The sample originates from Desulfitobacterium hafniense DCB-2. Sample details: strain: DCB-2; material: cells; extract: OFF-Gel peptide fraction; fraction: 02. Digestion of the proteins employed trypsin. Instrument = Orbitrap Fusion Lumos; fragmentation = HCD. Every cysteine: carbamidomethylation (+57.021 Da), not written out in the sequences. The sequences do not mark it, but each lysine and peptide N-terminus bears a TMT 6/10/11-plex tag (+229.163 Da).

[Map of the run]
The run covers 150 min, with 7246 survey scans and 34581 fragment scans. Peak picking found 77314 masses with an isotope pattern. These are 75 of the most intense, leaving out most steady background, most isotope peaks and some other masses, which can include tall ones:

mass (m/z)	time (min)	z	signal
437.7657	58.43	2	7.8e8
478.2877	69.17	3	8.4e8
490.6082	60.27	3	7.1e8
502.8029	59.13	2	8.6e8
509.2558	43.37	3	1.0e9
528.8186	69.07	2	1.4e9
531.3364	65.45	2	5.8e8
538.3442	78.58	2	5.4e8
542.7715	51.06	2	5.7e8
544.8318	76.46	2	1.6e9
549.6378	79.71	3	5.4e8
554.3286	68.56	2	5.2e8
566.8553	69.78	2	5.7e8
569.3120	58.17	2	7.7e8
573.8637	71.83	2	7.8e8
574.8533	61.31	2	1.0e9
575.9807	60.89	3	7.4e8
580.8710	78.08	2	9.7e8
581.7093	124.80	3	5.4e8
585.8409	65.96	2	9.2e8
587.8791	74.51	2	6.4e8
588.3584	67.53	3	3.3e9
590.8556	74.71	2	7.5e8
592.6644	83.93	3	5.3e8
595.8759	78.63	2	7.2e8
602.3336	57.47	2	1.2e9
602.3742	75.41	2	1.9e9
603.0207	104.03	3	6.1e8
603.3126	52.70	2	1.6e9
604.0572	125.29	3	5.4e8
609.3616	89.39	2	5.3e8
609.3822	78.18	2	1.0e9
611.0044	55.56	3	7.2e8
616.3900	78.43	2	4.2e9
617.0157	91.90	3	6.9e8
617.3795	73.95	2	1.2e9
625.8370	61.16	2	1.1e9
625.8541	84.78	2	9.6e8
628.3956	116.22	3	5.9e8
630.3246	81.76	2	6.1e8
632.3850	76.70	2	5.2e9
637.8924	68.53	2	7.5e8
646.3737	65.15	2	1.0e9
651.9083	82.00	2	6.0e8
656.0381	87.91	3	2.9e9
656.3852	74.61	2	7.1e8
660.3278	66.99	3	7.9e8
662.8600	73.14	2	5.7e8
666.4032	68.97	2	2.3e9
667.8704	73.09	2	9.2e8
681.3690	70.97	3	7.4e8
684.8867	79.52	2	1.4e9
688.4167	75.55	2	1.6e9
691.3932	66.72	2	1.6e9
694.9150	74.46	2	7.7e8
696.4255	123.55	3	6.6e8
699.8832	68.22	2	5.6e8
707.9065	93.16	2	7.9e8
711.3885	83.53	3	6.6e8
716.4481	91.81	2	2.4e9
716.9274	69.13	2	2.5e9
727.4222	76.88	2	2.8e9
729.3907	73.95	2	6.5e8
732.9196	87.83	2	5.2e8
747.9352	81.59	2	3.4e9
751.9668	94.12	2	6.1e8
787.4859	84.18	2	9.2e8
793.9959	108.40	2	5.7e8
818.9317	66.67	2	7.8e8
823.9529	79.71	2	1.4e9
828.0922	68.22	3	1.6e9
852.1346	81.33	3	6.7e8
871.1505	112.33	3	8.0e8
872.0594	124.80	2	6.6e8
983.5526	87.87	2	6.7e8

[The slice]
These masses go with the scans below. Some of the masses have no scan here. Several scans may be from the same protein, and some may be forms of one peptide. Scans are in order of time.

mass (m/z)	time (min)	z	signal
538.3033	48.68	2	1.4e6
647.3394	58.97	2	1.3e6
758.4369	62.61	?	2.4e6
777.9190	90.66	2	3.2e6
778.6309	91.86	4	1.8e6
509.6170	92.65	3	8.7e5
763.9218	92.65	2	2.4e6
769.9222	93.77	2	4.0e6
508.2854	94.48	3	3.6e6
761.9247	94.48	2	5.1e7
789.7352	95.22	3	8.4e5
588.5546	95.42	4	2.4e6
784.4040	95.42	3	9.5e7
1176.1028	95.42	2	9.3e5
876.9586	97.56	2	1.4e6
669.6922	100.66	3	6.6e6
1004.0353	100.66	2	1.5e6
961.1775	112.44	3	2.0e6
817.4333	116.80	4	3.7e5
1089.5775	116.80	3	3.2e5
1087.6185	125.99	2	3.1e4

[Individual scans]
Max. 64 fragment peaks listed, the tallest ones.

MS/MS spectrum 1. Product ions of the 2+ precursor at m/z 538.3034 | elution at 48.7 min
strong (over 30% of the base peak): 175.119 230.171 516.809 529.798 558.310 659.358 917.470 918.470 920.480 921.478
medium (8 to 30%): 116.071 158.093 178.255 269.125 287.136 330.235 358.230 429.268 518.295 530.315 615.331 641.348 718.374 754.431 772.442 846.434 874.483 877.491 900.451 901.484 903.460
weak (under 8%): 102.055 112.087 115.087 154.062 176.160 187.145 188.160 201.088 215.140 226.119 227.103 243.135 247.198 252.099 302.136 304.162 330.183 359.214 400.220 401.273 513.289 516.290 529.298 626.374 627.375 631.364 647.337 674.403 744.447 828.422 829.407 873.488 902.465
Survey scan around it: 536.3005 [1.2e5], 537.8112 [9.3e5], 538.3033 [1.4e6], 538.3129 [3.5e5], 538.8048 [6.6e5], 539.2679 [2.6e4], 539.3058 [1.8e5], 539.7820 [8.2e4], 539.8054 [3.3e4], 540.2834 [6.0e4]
Putative peptide: QAETLER
Posterior probability: 0.99
Source protein: Cyclic pyranopterin monophosphate synthase (moaC, B8FNT2)
Ions assigned:
| m/z | ion |
|---|---|
| 175.12 | y1 |
| 304.16 | y2 |
| 518.30 | y4 |
| 647.34 | y5 |
| 718.37 | y6 |
| 358.23 | b1 |
| 429.27 | b2 |
| 558.31 | b3 |
| 659.36 | b4 |
| 772.44 | b5 |
| 901.48 | b6 |
| 158.09 | y1-NH3 |
| 287.14 | y2-NH3 |
| 400.22 | y3-NH3 |
| 641.35 | b4-H2O |
| 754.43 | b5-H2O |
| 330.24 | a1 |
| 401.27 | a2 |
| 530.32 | a3 |
| 631.36 | a4 |
| 744.45 | a5 |
| 873.49 | a6 |
| 529.30 | p-H2O^2+ |
| 187.15 | internal TL-CO |
| 201.09 | internal AE |
| 215.14 | internal TL |
| 243.14 | internal LE |
| 302.14 | internal AET |
| 102.06 | immonium E |
| 112.09 | immonium R-NH3 |
| 230.17 | whole tag |

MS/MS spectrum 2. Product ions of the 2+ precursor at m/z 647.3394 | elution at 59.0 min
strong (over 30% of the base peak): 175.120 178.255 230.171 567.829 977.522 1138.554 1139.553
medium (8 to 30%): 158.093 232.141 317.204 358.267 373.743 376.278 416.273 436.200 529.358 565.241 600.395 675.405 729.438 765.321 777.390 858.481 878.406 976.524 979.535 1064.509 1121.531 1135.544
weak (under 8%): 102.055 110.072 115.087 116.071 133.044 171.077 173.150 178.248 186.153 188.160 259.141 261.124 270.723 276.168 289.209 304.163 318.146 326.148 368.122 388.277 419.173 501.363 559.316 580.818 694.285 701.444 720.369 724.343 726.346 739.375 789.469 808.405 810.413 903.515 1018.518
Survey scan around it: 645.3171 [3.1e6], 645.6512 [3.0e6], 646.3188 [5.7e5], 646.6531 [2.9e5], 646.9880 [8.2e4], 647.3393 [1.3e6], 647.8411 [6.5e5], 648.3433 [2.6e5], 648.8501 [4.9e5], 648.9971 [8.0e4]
Putative peptide: SVIAEECTR
Posterior probability: 0.99
Source protein: Sulfite reductase, dissimilatory-type alpha subunit (Dhaf_0252, B8G0Q1)
Ions assigned:
| m/z | ion |
|---|---|
| 175.12 | y1 |
| 276.17 | y2 |
| 436.20 | y3 |
| 565.24 | y4 |
| 694.29 | y5 |
| 765.32 | y6 |
| 878.41 | y7 |
| 317.20 | b1 |
| 416.27 | b2 |
| 529.36 | b3 |
| 600.40 | b4 |
| 729.44 | b5 |
| 858.48 | b6 |
| 1018.52 | b7 |
| 158.09 | y1-NH3 |
| 259.14 | y2-NH3 |
| 419.17 | y3-NH3 |
| 289.21 | a1 |
| 388.28 | a2 |
| 501.36 | a3 |
| 701.44 | a5 |
| 102.06 | immonium E |
| 133.04 | immonium C(cam) |
| 230.17 | whole tag |

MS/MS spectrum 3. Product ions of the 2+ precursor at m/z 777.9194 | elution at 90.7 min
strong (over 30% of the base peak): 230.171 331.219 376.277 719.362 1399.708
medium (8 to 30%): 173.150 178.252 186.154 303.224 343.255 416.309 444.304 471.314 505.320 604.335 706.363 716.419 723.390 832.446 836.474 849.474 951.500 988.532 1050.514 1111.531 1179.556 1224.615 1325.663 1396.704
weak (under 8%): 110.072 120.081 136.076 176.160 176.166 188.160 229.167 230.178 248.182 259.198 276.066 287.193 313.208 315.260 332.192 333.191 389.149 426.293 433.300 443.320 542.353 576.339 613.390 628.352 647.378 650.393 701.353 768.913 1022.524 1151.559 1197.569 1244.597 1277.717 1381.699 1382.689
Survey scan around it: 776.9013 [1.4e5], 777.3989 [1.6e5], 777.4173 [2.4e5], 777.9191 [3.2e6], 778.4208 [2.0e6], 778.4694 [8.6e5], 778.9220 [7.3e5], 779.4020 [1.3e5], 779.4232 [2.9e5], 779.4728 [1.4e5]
Putative peptide: TICDIW(diox)EK
Posterior probability: 0.90
Source protein: Sulfite reductase, dissimilatory-type alpha subunit (Dhaf_0252, B8G0Q1)
Ions assigned:
| m/z | ion |
|---|---|
| 376.28 | y1 |
| 505.32 | y2 |
| 723.39 | y3 |
| 836.47 | y4 |
| 951.50 | y5 |
| 1111.53 | y6 |
| 1224.62 | y7 |
| 331.22 | b1 |
| 444.30 | b2 |
| 604.34 | b3 |
| 719.36 | b4 |
| 832.45 | b5 |
| 1050.51 | b6 |
| 1179.56 | b7 |
| 706.36 | y3-NH3 |
| 426.29 | b2-H2O |
| 701.35 | b4-H2O |
| 303.22 | a1 |
| 416.31 | a2 |
| 576.34 | a3 |
| 1022.52 | a6 |
| 1151.56 | a7 |
| 768.91 | p-H2O^2+ |
| 276.07 | internal CD |
| 389.15 | internal ICD |
| 230.17 | whole tag |

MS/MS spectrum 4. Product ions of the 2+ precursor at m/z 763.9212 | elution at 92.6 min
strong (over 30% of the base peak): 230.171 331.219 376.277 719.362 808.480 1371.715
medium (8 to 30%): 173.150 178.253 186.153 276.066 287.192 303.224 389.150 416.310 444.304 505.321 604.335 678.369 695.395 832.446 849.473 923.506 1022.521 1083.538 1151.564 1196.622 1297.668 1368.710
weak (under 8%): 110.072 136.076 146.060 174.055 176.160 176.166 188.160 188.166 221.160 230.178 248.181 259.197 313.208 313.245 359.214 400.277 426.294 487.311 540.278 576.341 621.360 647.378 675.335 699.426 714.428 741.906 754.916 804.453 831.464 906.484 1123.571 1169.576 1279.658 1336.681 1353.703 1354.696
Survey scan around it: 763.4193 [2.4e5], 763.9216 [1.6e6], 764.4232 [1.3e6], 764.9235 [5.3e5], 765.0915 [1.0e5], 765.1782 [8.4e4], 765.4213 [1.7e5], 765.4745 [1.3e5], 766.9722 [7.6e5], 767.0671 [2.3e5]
Against scan 3, the neutral mass is about 28.00 Da lighter. Recurring here: scan 3's b1, b2, b3, b4, b5, y1 and y2. Moved by the same mass: that scan's b6 to 1022.52, b7 to 1151.56, y3 to 695.40, y4 to 808.48, y5 to 923.51.
Putative peptide: TICDIW(kyn)EK
Posterior probability: 0.90
Source protein: Sulfite reductase, dissimilatory-type alpha subunit (Dhaf_0252, B8G0Q1)
Ions assigned:
| m/z | ion |
|---|---|
| 376.28 | y1 |
| 505.32 | y2 |
| 695.40 | y3 |
| 808.48 | y4 |
| 923.51 | y5 |
| 1083.54 | y6 |
| 1196.62 | y7 |
| 331.22 | b1 |
| 444.30 | b2 |
| 604.34 | b3 |
| 719.36 | b4 |
| 832.45 | b5 |
| 1022.52 | b6 |
| 1151.56 | b7 |
| 487.31 | y2-H2O |
| 678.37 | y3-NH3 |
| 906.48 | y5-NH3 |
| 426.29 | b2-H2O |
| 303.22 | a1 |
| 416.31 | a2 |
| 576.34 | a3 |
| 804.45 | a5 |
| 1123.57 | a7 |
| 754.92 | p-H2O^2+ |
| 276.07 | internal CD |
| 389.15 | internal ICD |
| 230.17 | whole tag |

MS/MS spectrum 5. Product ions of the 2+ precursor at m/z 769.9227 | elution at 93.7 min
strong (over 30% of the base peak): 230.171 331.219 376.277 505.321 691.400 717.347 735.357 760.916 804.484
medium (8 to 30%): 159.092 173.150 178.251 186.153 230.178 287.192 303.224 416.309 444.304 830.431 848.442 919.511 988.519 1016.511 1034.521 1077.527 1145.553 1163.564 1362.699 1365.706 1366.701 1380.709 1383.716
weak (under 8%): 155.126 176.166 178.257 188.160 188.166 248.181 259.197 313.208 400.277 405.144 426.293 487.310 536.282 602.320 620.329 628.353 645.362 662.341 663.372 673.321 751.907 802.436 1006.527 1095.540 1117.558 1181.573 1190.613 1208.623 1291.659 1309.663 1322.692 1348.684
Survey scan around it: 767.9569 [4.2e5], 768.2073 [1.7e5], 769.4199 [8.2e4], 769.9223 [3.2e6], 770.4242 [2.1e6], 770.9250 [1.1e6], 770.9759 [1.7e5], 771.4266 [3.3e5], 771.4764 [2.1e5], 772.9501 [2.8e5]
Putative peptide: unidentified

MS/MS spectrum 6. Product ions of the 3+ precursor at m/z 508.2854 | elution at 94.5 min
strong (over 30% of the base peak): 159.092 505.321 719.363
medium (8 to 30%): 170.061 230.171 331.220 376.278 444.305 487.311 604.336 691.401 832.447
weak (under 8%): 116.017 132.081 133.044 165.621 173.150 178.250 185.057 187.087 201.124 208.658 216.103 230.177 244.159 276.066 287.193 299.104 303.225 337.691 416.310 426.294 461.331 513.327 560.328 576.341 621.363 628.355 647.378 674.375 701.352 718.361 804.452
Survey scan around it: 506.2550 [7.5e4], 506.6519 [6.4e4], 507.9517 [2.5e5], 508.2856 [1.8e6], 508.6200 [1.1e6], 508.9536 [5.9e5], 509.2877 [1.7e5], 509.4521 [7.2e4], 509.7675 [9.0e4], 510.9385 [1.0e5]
Compared with scan 4, this peptide measures about 3.99 Da lighter. Recurring here: scan 4's b1, b2, b3, b4, b5, y1 and y2. Moved by the same mass: that scan's y3 to 691.40.
Putative peptide: TICDIWEK
Posterior probability: 0.99
Source protein: Sulfite reductase, dissimilatory-type alpha subunit (Dhaf_0252, B8G0Q1)
Ions assigned:
| m/z | ion |
|---|---|
| 376.28 | y1 |
| 505.32 | y2 |
| 691.40 | y3 |
| 331.22 | b1 |
| 444.31 | b2 |
| 604.34 | b3 |
| 719.36 | b4 |
| 832.45 | b5 |
| 487.31 | y2-H2O |
| 244.16 | y2-H2O^2+ |
| 674.38 | y3-NH3 |
| 337.69 | y3-NH3^2+ |
| 426.29 | b2-H2O |
| 701.35 | b4-H2O |
| 303.23 | a1 |
| 416.31 | a2 |
| 576.34 | a3 |
| 804.45 | a5 |
| 276.07 | internal CD |
| 133.04 | immonium C(cam) |
| 159.09 | immonium W |
| 230.17 | whole tag |

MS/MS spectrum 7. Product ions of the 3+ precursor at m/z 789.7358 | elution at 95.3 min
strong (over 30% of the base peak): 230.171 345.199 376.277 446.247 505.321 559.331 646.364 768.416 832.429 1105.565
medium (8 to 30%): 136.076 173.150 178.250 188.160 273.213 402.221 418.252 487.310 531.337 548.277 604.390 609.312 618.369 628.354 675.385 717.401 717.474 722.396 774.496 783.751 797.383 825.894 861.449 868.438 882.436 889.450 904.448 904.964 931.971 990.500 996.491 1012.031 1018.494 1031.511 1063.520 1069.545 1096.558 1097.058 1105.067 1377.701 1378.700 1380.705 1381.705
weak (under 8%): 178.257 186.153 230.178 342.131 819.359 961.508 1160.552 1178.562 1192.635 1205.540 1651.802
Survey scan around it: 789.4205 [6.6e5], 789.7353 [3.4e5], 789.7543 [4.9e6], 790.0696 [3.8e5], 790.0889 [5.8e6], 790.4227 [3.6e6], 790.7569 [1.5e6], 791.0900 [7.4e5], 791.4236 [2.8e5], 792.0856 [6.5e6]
Putative peptide: unassigned

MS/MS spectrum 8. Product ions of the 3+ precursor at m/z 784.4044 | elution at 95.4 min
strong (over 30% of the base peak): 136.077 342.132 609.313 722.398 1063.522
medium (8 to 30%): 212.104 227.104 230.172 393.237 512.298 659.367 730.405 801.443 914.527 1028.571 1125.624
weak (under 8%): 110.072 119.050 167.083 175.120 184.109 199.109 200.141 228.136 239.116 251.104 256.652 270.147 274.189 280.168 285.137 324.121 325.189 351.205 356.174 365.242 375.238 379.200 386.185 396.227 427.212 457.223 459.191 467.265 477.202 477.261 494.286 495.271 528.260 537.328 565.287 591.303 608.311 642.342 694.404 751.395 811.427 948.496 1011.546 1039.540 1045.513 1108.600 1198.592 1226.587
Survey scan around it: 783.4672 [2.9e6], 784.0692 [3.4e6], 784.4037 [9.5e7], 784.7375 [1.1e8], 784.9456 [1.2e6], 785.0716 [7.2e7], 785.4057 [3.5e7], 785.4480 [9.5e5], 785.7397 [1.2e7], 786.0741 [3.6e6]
Putative peptide: YTDLPEDYPNLAAFHTVR
Posterior probability: 0.99
Source protein: Sulfite reductase, dissimilatory-type alpha subunit (Dhaf_0252, B8G0Q1)
Ions assigned:
| m/z | ion |
|---|---|
| 175.12 | y1 |
| 274.19 | y2 |
| 375.24 | y3 |
| 512.30 | y4 |
| 256.65 | y4^2+ |
| 659.37 | y5 |
| 730.41 | y6 |
| 801.44 | y7 |
| 914.53 | y8 |
| 1028.57 | y9 |
| 1125.62 | y10 |
| 393.24 | b1 |
| 494.29 | b2 |
| 609.31 | b3 |
| 722.40 | b4 |
| 948.50 | b6 |
| 1063.52 | b7 |
| 1226.59 | b8 |
| 495.27 | y4-NH3 |
| 642.34 | y5-NH3 |
| 1011.55 | y9-NH3 |
| 1108.60 | y10-NH3 |
| 591.30 | b3-H2O |
| 1045.51 | b7-H2O |
| 365.24 | a1 |
| 694.40 | a4 |
| 1198.59 | a8 |
| 184.11 | internal PN-CO |
| 199.11 | internal PE-CO |
| 200.14 | internal NL-CO |
| 212.10 | internal PN |
| 227.10 | internal PE |
| 228.14 | internal NL |
| 239.12 | internal HT |
| 285.14 | internal FH |
| 324.12 | internal PED-H2O |
| 325.19 | internal PNL |
| 342.13 | internal PED |
| 356.17 | internal AFH |
| 386.19 | internal FHT |
| 396.23 | internal PNLA |
| 427.21 | internal AAFH |
| 457.22 | internal AFHT |
| 467.27 | internal PNLAA |
| 110.07 | immonium H |
| 136.08 | immonium Y |
| 230.17 | whole tag |

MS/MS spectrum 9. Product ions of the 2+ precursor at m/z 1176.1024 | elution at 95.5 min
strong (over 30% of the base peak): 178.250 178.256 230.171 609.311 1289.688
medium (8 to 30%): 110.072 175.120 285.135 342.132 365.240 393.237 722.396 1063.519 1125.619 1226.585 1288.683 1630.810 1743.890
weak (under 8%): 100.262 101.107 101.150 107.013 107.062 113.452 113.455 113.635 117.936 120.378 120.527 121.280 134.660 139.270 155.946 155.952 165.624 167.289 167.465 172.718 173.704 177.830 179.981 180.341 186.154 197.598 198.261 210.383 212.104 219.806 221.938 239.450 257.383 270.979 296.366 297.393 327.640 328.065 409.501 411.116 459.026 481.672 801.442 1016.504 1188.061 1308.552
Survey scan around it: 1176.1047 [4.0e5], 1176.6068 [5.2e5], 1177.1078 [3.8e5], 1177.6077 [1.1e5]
Same neutral mass as scan 8, in a different charge state and at about the same time. The peaks in common include that scan's b1, b3, b4, b7, b8, y1, y7 and y10.
Putative peptide: YTDLPEDYPNLAAFHTVR
Posterior probability: 0.90
Source protein: Sulfite reductase, dissimilatory-type alpha subunit (Dhaf_0252, B8G0Q1)
Ions assigned:
| m/z | ion |
|---|---|
| 175.12 | y1 |
| 801.44 | y7 |
| 1125.62 | y10 |
| 1288.68 | y11 |
| 393.24 | b1 |
| 609.31 | b3 |
| 722.40 | b4 |
| 1063.52 | b7 |
| 1226.59 | b8 |
| 365.24 | a1 |
| 342.13 | internal PED |
| 110.07 | immonium H |
| 230.17 | whole tag |
| 1289.69 | y11 isotope |

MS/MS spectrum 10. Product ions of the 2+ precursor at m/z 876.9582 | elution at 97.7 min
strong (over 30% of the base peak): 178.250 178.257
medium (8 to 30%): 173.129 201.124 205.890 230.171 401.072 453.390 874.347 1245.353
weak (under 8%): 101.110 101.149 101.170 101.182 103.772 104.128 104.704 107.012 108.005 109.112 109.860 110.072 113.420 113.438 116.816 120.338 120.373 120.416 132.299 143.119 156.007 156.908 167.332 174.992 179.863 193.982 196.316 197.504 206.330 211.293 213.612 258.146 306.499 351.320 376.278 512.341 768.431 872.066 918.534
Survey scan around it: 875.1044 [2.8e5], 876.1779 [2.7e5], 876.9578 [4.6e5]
Putative peptide: unassigned

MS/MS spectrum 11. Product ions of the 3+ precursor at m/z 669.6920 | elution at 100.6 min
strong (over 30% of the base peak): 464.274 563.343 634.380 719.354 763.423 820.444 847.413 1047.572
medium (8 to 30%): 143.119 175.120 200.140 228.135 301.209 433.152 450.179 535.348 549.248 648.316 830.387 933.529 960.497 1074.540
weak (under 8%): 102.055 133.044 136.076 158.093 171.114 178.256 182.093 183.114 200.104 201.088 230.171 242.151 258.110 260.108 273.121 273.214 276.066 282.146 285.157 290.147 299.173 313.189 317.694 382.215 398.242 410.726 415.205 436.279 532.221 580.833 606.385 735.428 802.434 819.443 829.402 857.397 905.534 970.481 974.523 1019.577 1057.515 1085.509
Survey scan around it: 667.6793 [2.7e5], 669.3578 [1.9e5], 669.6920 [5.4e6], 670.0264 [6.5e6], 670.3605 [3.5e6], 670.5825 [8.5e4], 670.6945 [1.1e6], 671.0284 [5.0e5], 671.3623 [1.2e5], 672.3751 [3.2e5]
Putative peptide: AYVAEGLNIQAVVCDR
Posterior probability: 0.99
Source protein: Sulfite reductase, dissimilatory-type alpha subunit (Dhaf_0252, B8G0Q1)
Ions assigned:
| m/z | ion |
|---|---|
| 175.12 | y1 |
| 290.15 | y2 |
| 450.18 | y3 |
| 549.25 | y4 |
| 648.32 | y5 |
| 719.35 | y6 |
| 847.41 | y7 |
| 960.50 | y8 |
| 1074.54 | y9 |
| 301.21 | b1 |
| 464.27 | b2 |
| 563.34 | b3 |
| 634.38 | b4 |
| 763.42 | b5 |
| 820.44 | b6 |
| 933.53 | b7 |
| 1047.57 | b8 |
| 158.09 | y1-NH3 |
| 273.12 | y2-NH3 |
| 433.15 | y3-NH3 |
| 532.22 | y4-NH3 |
| 829.40 | y7-H2O |
| 830.39 | y7-NH3 |
| 415.21 | y7-H2O^2+ |
| 1057.52 | y9-NH3 |
| 802.43 | b6-H2O |
| 273.21 | a1 |
| 436.28 | a2 |
| 535.35 | a3 |
| 606.39 | a4 |
| 735.43 | a5 |
| 905.53 | a7 |
| 1019.58 | a8 |
| 143.12 | internal VA-CO |
| 171.11 | internal VA |
| 200.10 | internal QA |
| 200.14 | internal LN-CO |
| 201.09 | internal AE |
| 228.14 | internal LN |
| 242.15 | internal IQ |
| 258.11 | internal AEG |
| 260.11 | internal VC |
| 276.07 | internal CD |
| 285.16 | internal GLN |
| 299.17 | internal QAV |
| 313.19 | internal IQA |
| 398.24 | internal GLNI |
| 102.06 | immonium E |
| 133.04 | immonium C(cam) |
| 136.08 | immonium Y |
| 230.17 | whole tag |

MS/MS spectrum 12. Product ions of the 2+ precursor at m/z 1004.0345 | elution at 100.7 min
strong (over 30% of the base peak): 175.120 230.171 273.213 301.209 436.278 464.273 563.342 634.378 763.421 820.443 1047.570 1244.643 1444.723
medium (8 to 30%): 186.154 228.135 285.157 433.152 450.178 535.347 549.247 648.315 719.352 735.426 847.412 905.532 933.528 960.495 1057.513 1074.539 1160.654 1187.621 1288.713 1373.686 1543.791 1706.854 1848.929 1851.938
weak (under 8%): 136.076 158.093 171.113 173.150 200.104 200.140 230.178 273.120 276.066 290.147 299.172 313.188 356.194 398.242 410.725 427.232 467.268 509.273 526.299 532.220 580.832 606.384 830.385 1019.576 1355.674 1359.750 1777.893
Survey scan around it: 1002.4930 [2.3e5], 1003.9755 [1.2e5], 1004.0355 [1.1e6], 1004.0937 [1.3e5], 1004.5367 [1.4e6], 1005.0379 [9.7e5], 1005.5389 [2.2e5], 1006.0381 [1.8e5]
The same neutral mass as scan 11, in a different charge state and at about the same time. Shared peaks include scan 11's y2, y3, y4, y5, y6, y7, y8 and y9.
Putative peptide: AYVAEGLNIQAVVCDR
Posterior probability: 0.99
Source protein: Sulfite reductase, dissimilatory-type alpha subunit (Dhaf_0252, B8G0Q1)
Ions assigned:
| m/z | ion |
|---|---|
| 175.12 | y1 |
| 290.15 | y2 |
| 450.18 | y3 |
| 549.25 | y4 |
| 648.32 | y5 |
| 719.35 | y6 |
| 847.41 | y7 |
| 960.50 | y8 |
| 1074.54 | y9 |
| 1187.62 | y10 |
| 1244.64 | y11 |
| 1373.69 | y12 |
| 1444.72 | y13 |
| 1543.79 | y14 |
| 1706.85 | y15 |
| 301.21 | b1 |
| 464.27 | b2 |
| 563.34 | b3 |
| 634.38 | b4 |
| 763.42 | b5 |
| 820.44 | b6 |
| 933.53 | b7 |
| 1047.57 | b8 |
| 1160.65 | b9 |
| 1288.71 | b10 |
| 1359.75 | b11 |
| 158.09 | y1-NH3 |
| 273.12 | y2-NH3 |
| 433.15 | y3-NH3 |
| 532.22 | y4-NH3 |
| 830.39 | y7-NH3 |
| 1057.51 | y9-NH3 |
| 1355.67 | y12-H2O |
| 273.21 | a1 |
| 436.28 | a2 |
| 535.35 | a3 |
| 606.38 | a4 |
| 735.43 | a5 |
| 905.53 | a7 |
| 1019.58 | a8 |
| 171.11 | internal VA |
| 200.10 | internal QA |
| 200.14 | internal LN-CO |
| 228.14 | internal LN |
| 276.07 | internal CD |
| 285.16 | internal GLN |
| 299.17 | internal QAV |
| 313.19 | internal IQA |
| 356.19 | internal NIQ |
| 398.24 | internal GLNI |
| 427.23 | internal NIQA |
| 136.08 | immonium Y |
| 230.17 | whole tag |

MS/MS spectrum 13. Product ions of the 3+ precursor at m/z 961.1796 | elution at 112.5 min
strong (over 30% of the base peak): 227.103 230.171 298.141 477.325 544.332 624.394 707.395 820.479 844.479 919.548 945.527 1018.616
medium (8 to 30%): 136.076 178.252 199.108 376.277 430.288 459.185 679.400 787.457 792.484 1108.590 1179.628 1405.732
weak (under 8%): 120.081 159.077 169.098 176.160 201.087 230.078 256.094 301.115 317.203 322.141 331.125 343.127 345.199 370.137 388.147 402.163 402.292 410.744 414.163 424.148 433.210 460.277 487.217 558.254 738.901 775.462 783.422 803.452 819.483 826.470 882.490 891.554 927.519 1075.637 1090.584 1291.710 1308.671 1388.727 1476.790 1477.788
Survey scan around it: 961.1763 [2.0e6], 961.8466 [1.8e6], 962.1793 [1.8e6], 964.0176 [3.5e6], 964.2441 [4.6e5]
Putative peptide: SLNYLVVGTDNAPEAYTGYFTK
Posterior probability: 0.99
Source protein: NH(3)-dependent NAD(+) synthetase (nadE, B8FWX5)
Ions assigned:
| m/z | ion |
|---|---|
| 376.28 | y1 |
| 477.33 | y2 |
| 624.39 | y3 |
| 787.46 | y4 |
| 844.48 | y5 |
| 945.53 | y6 |
| 1108.59 | y7 |
| 1179.63 | y8 |
| 1308.67 | y9 |
| 317.20 | b1 |
| 430.29 | b2 |
| 544.33 | b3 |
| 707.40 | b4 |
| 820.48 | b5 |
| 919.55 | b6 |
| 1018.62 | b7 |
| 1075.64 | b8 |
| 1291.71 | b10 |
| 1476.79 | b12 |
| 826.47 | y5-H2O |
| 927.52 | y6-H2O |
| 1090.58 | y7-H2O |
| 803.45 | b5-NH3 |
| 1388.73 | b11-NH3 |
| 402.29 | a2 |
| 679.40 | a4 |
| 792.48 | a5 |
| 891.55 | a6 |
| 159.08 | internal GT |
| 169.10 | internal AP |
| 199.11 | internal PE-CO |
| 201.09 | internal EA |
| 227.10 | internal PE |
| 230.08 | internal DN |
| 298.14 | internal APE |
| 301.12 | internal DNA |
| 322.14 | internal YTG |
| 331.13 | internal TDN |
| 388.15 | internal GTDN |
| 402.16 | internal TDNA |
| 120.08 | immonium F |
| 136.08 | immonium Y |
| 230.17 | whole tag |
| 1477.79 | b12 isotope |

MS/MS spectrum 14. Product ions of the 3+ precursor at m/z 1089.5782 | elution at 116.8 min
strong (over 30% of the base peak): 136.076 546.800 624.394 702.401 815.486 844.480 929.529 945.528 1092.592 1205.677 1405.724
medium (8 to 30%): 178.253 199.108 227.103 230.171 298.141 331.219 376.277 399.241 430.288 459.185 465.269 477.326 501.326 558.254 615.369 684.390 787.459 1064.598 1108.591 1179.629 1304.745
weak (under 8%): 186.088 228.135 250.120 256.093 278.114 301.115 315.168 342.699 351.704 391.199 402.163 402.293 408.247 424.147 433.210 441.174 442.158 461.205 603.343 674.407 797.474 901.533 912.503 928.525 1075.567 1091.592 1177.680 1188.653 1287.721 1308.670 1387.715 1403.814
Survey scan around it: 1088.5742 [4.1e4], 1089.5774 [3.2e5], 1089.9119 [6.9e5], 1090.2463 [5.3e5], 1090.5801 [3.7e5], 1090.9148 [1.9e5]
Against scan 13, the neutral mass is about 385.20 Da heavier. Shared peaks include scan 13's y2, y3, y4, y5, y6, y7, y8 and y9. Moved by the same mass: scan 13's b1 to 702.40 (b5 here), b2 to 815.49 (b6 here), b3 to 929.53 (b7 here), b4 to 1092.59 (b8 here), b5 to 1205.68 (b9 here).
Putative peptide: TVANSLNYLVVGTDNAPEAYTGYFTK
Posterior probability: 0.99
Source protein: NH(3)-dependent NAD(+) synthetase (nadE, B8FWX5)
Ions assigned:
| m/z | ion |
|---|---|
| 376.28 | y1 |
| 477.33 | y2 |
| 624.39 | y3 |
| 787.46 | y4 |
| 844.48 | y5 |
| 945.53 | y6 |
| 1108.59 | y7 |
| 1179.63 | y8 |
| 1308.67 | y9 |
| 1405.72 | y10 |
| 331.22 | b1 |
| 430.29 | b2 |
| 501.33 | b3 |
| 615.37 | b4 |
| 702.40 | b5 |
| 815.49 | b6 |
| 929.53 | b7 |
| 1092.59 | b8 |
| 1205.68 | b9 |
| 1304.75 | b10 |
| 1403.81 | b11 |
| 1387.72 | y10-H2O |
| 684.39 | b5-H2O |
| 797.47 | b6-H2O |
| 912.50 | b7-NH3 |
| 1075.57 | b8-NH3 |
| 1188.65 | b9-NH3 |
| 1287.72 | b10-NH3 |
| 402.29 | a2 |
| 674.41 | a5 |
| 901.53 | a7 |
| 1064.60 | a8 |
| 1177.68 | a9 |
| 186.09 | internal AN |
| 199.11 | internal PE-CO |
| 227.10 | internal PE |
| 228.14 | internal LN |
| 250.12 | internal NY-CO |
| 278.11 | internal NY |
| 298.14 | internal APE |
| 301.12 | internal DNA |
| 315.17 | internal NSL |
| 391.20 | internal LNY |
| 402.16 | internal TDNA |
| 461.21 | internal PEAY |
| 136.08 | immonium Y |
| 230.17 | whole tag |

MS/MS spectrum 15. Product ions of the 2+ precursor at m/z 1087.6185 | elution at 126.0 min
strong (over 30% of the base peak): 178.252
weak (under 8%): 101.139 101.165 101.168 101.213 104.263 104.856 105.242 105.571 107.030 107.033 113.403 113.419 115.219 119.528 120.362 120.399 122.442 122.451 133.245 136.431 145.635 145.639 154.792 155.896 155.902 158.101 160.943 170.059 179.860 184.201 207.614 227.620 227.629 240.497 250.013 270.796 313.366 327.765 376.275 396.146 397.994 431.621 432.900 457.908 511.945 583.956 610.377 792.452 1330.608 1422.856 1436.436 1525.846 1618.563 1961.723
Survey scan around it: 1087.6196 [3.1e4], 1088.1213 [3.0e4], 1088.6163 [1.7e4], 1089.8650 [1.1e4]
Putative peptide: unknown

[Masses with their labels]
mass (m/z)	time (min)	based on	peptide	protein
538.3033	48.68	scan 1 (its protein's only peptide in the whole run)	QAETLER	moaC (rests on one peptide)
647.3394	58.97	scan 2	SVIAEECTR	Sulfite reductase, dissimilatory-type alpha subunit (B8G0Q1)
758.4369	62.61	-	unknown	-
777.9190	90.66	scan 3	TICDIW(diox)EK	Sulfite reductase, dissimilatory-type alpha subunit (B8G0Q1)
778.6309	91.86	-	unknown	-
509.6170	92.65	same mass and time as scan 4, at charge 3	TICDIW(kyn)EK	Sulfite reductase, dissimilatory-type alpha subunit (B8G0Q1)
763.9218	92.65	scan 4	TICDIW(kyn)EK	Sulfite reductase, dissimilatory-type alpha subunit (B8G0Q1)
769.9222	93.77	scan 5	unknown	-
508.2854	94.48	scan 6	TICDIWEK	Sulfite reductase, dissimilatory-type alpha subunit (B8G0Q1)
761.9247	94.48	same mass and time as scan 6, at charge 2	TICDIWEK	Sulfite reductase, dissimilatory-type alpha subunit (B8G0Q1)
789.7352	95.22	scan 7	unknown	-
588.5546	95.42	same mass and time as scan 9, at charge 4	YTDLPEDYPNLAAFHTVR	Sulfite reductase, dissimilatory-type alpha subunit (B8G0Q1)
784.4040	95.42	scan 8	YTDLPEDYPNLAAFHTVR	Sulfite reductase, dissimilatory-type alpha subunit (B8G0Q1)
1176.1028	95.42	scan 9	YTDLPEDYPNLAAFHTVR	Sulfite reductase, dissimilatory-type alpha subunit (B8G0Q1)
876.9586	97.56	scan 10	unknown	-
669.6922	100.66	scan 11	AYVAEGLNIQAVVCDR	Sulfite reductase, dissimilatory-type alpha subunit (B8G0Q1)
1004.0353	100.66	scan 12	AYVAEGLNIQAVVCDR	Sulfite reductase, dissimilatory-type alpha subunit (B8G0Q1)
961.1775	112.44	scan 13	SLNYLVVGTDNAPEAYTGYFTK	nadE
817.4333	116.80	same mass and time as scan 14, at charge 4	TVANSLNYLVVGTDNAPEAYTGYFTK	nadE
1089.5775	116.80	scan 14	TVANSLNYLVVGTDNAPEAYTGYFTK	nadE
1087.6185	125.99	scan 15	unknown	-

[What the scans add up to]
- Scans 2, 3, 4, 6, 8, 9, 11 and 12: 4 peptides of Sulfite reductase, dissimilatory-type alpha subunit (Dhaf_0252, B8G0Q1). These scans cover residues 71-88, 104-111, 239-254 and 270-278 of its 397 residues.
- Scans 13 and 14: 2 peptides of NH(3)-dependent NAD(+) synthetase (nadE, B8FWX5). These scans cover residues 130-155 of its 255 residues.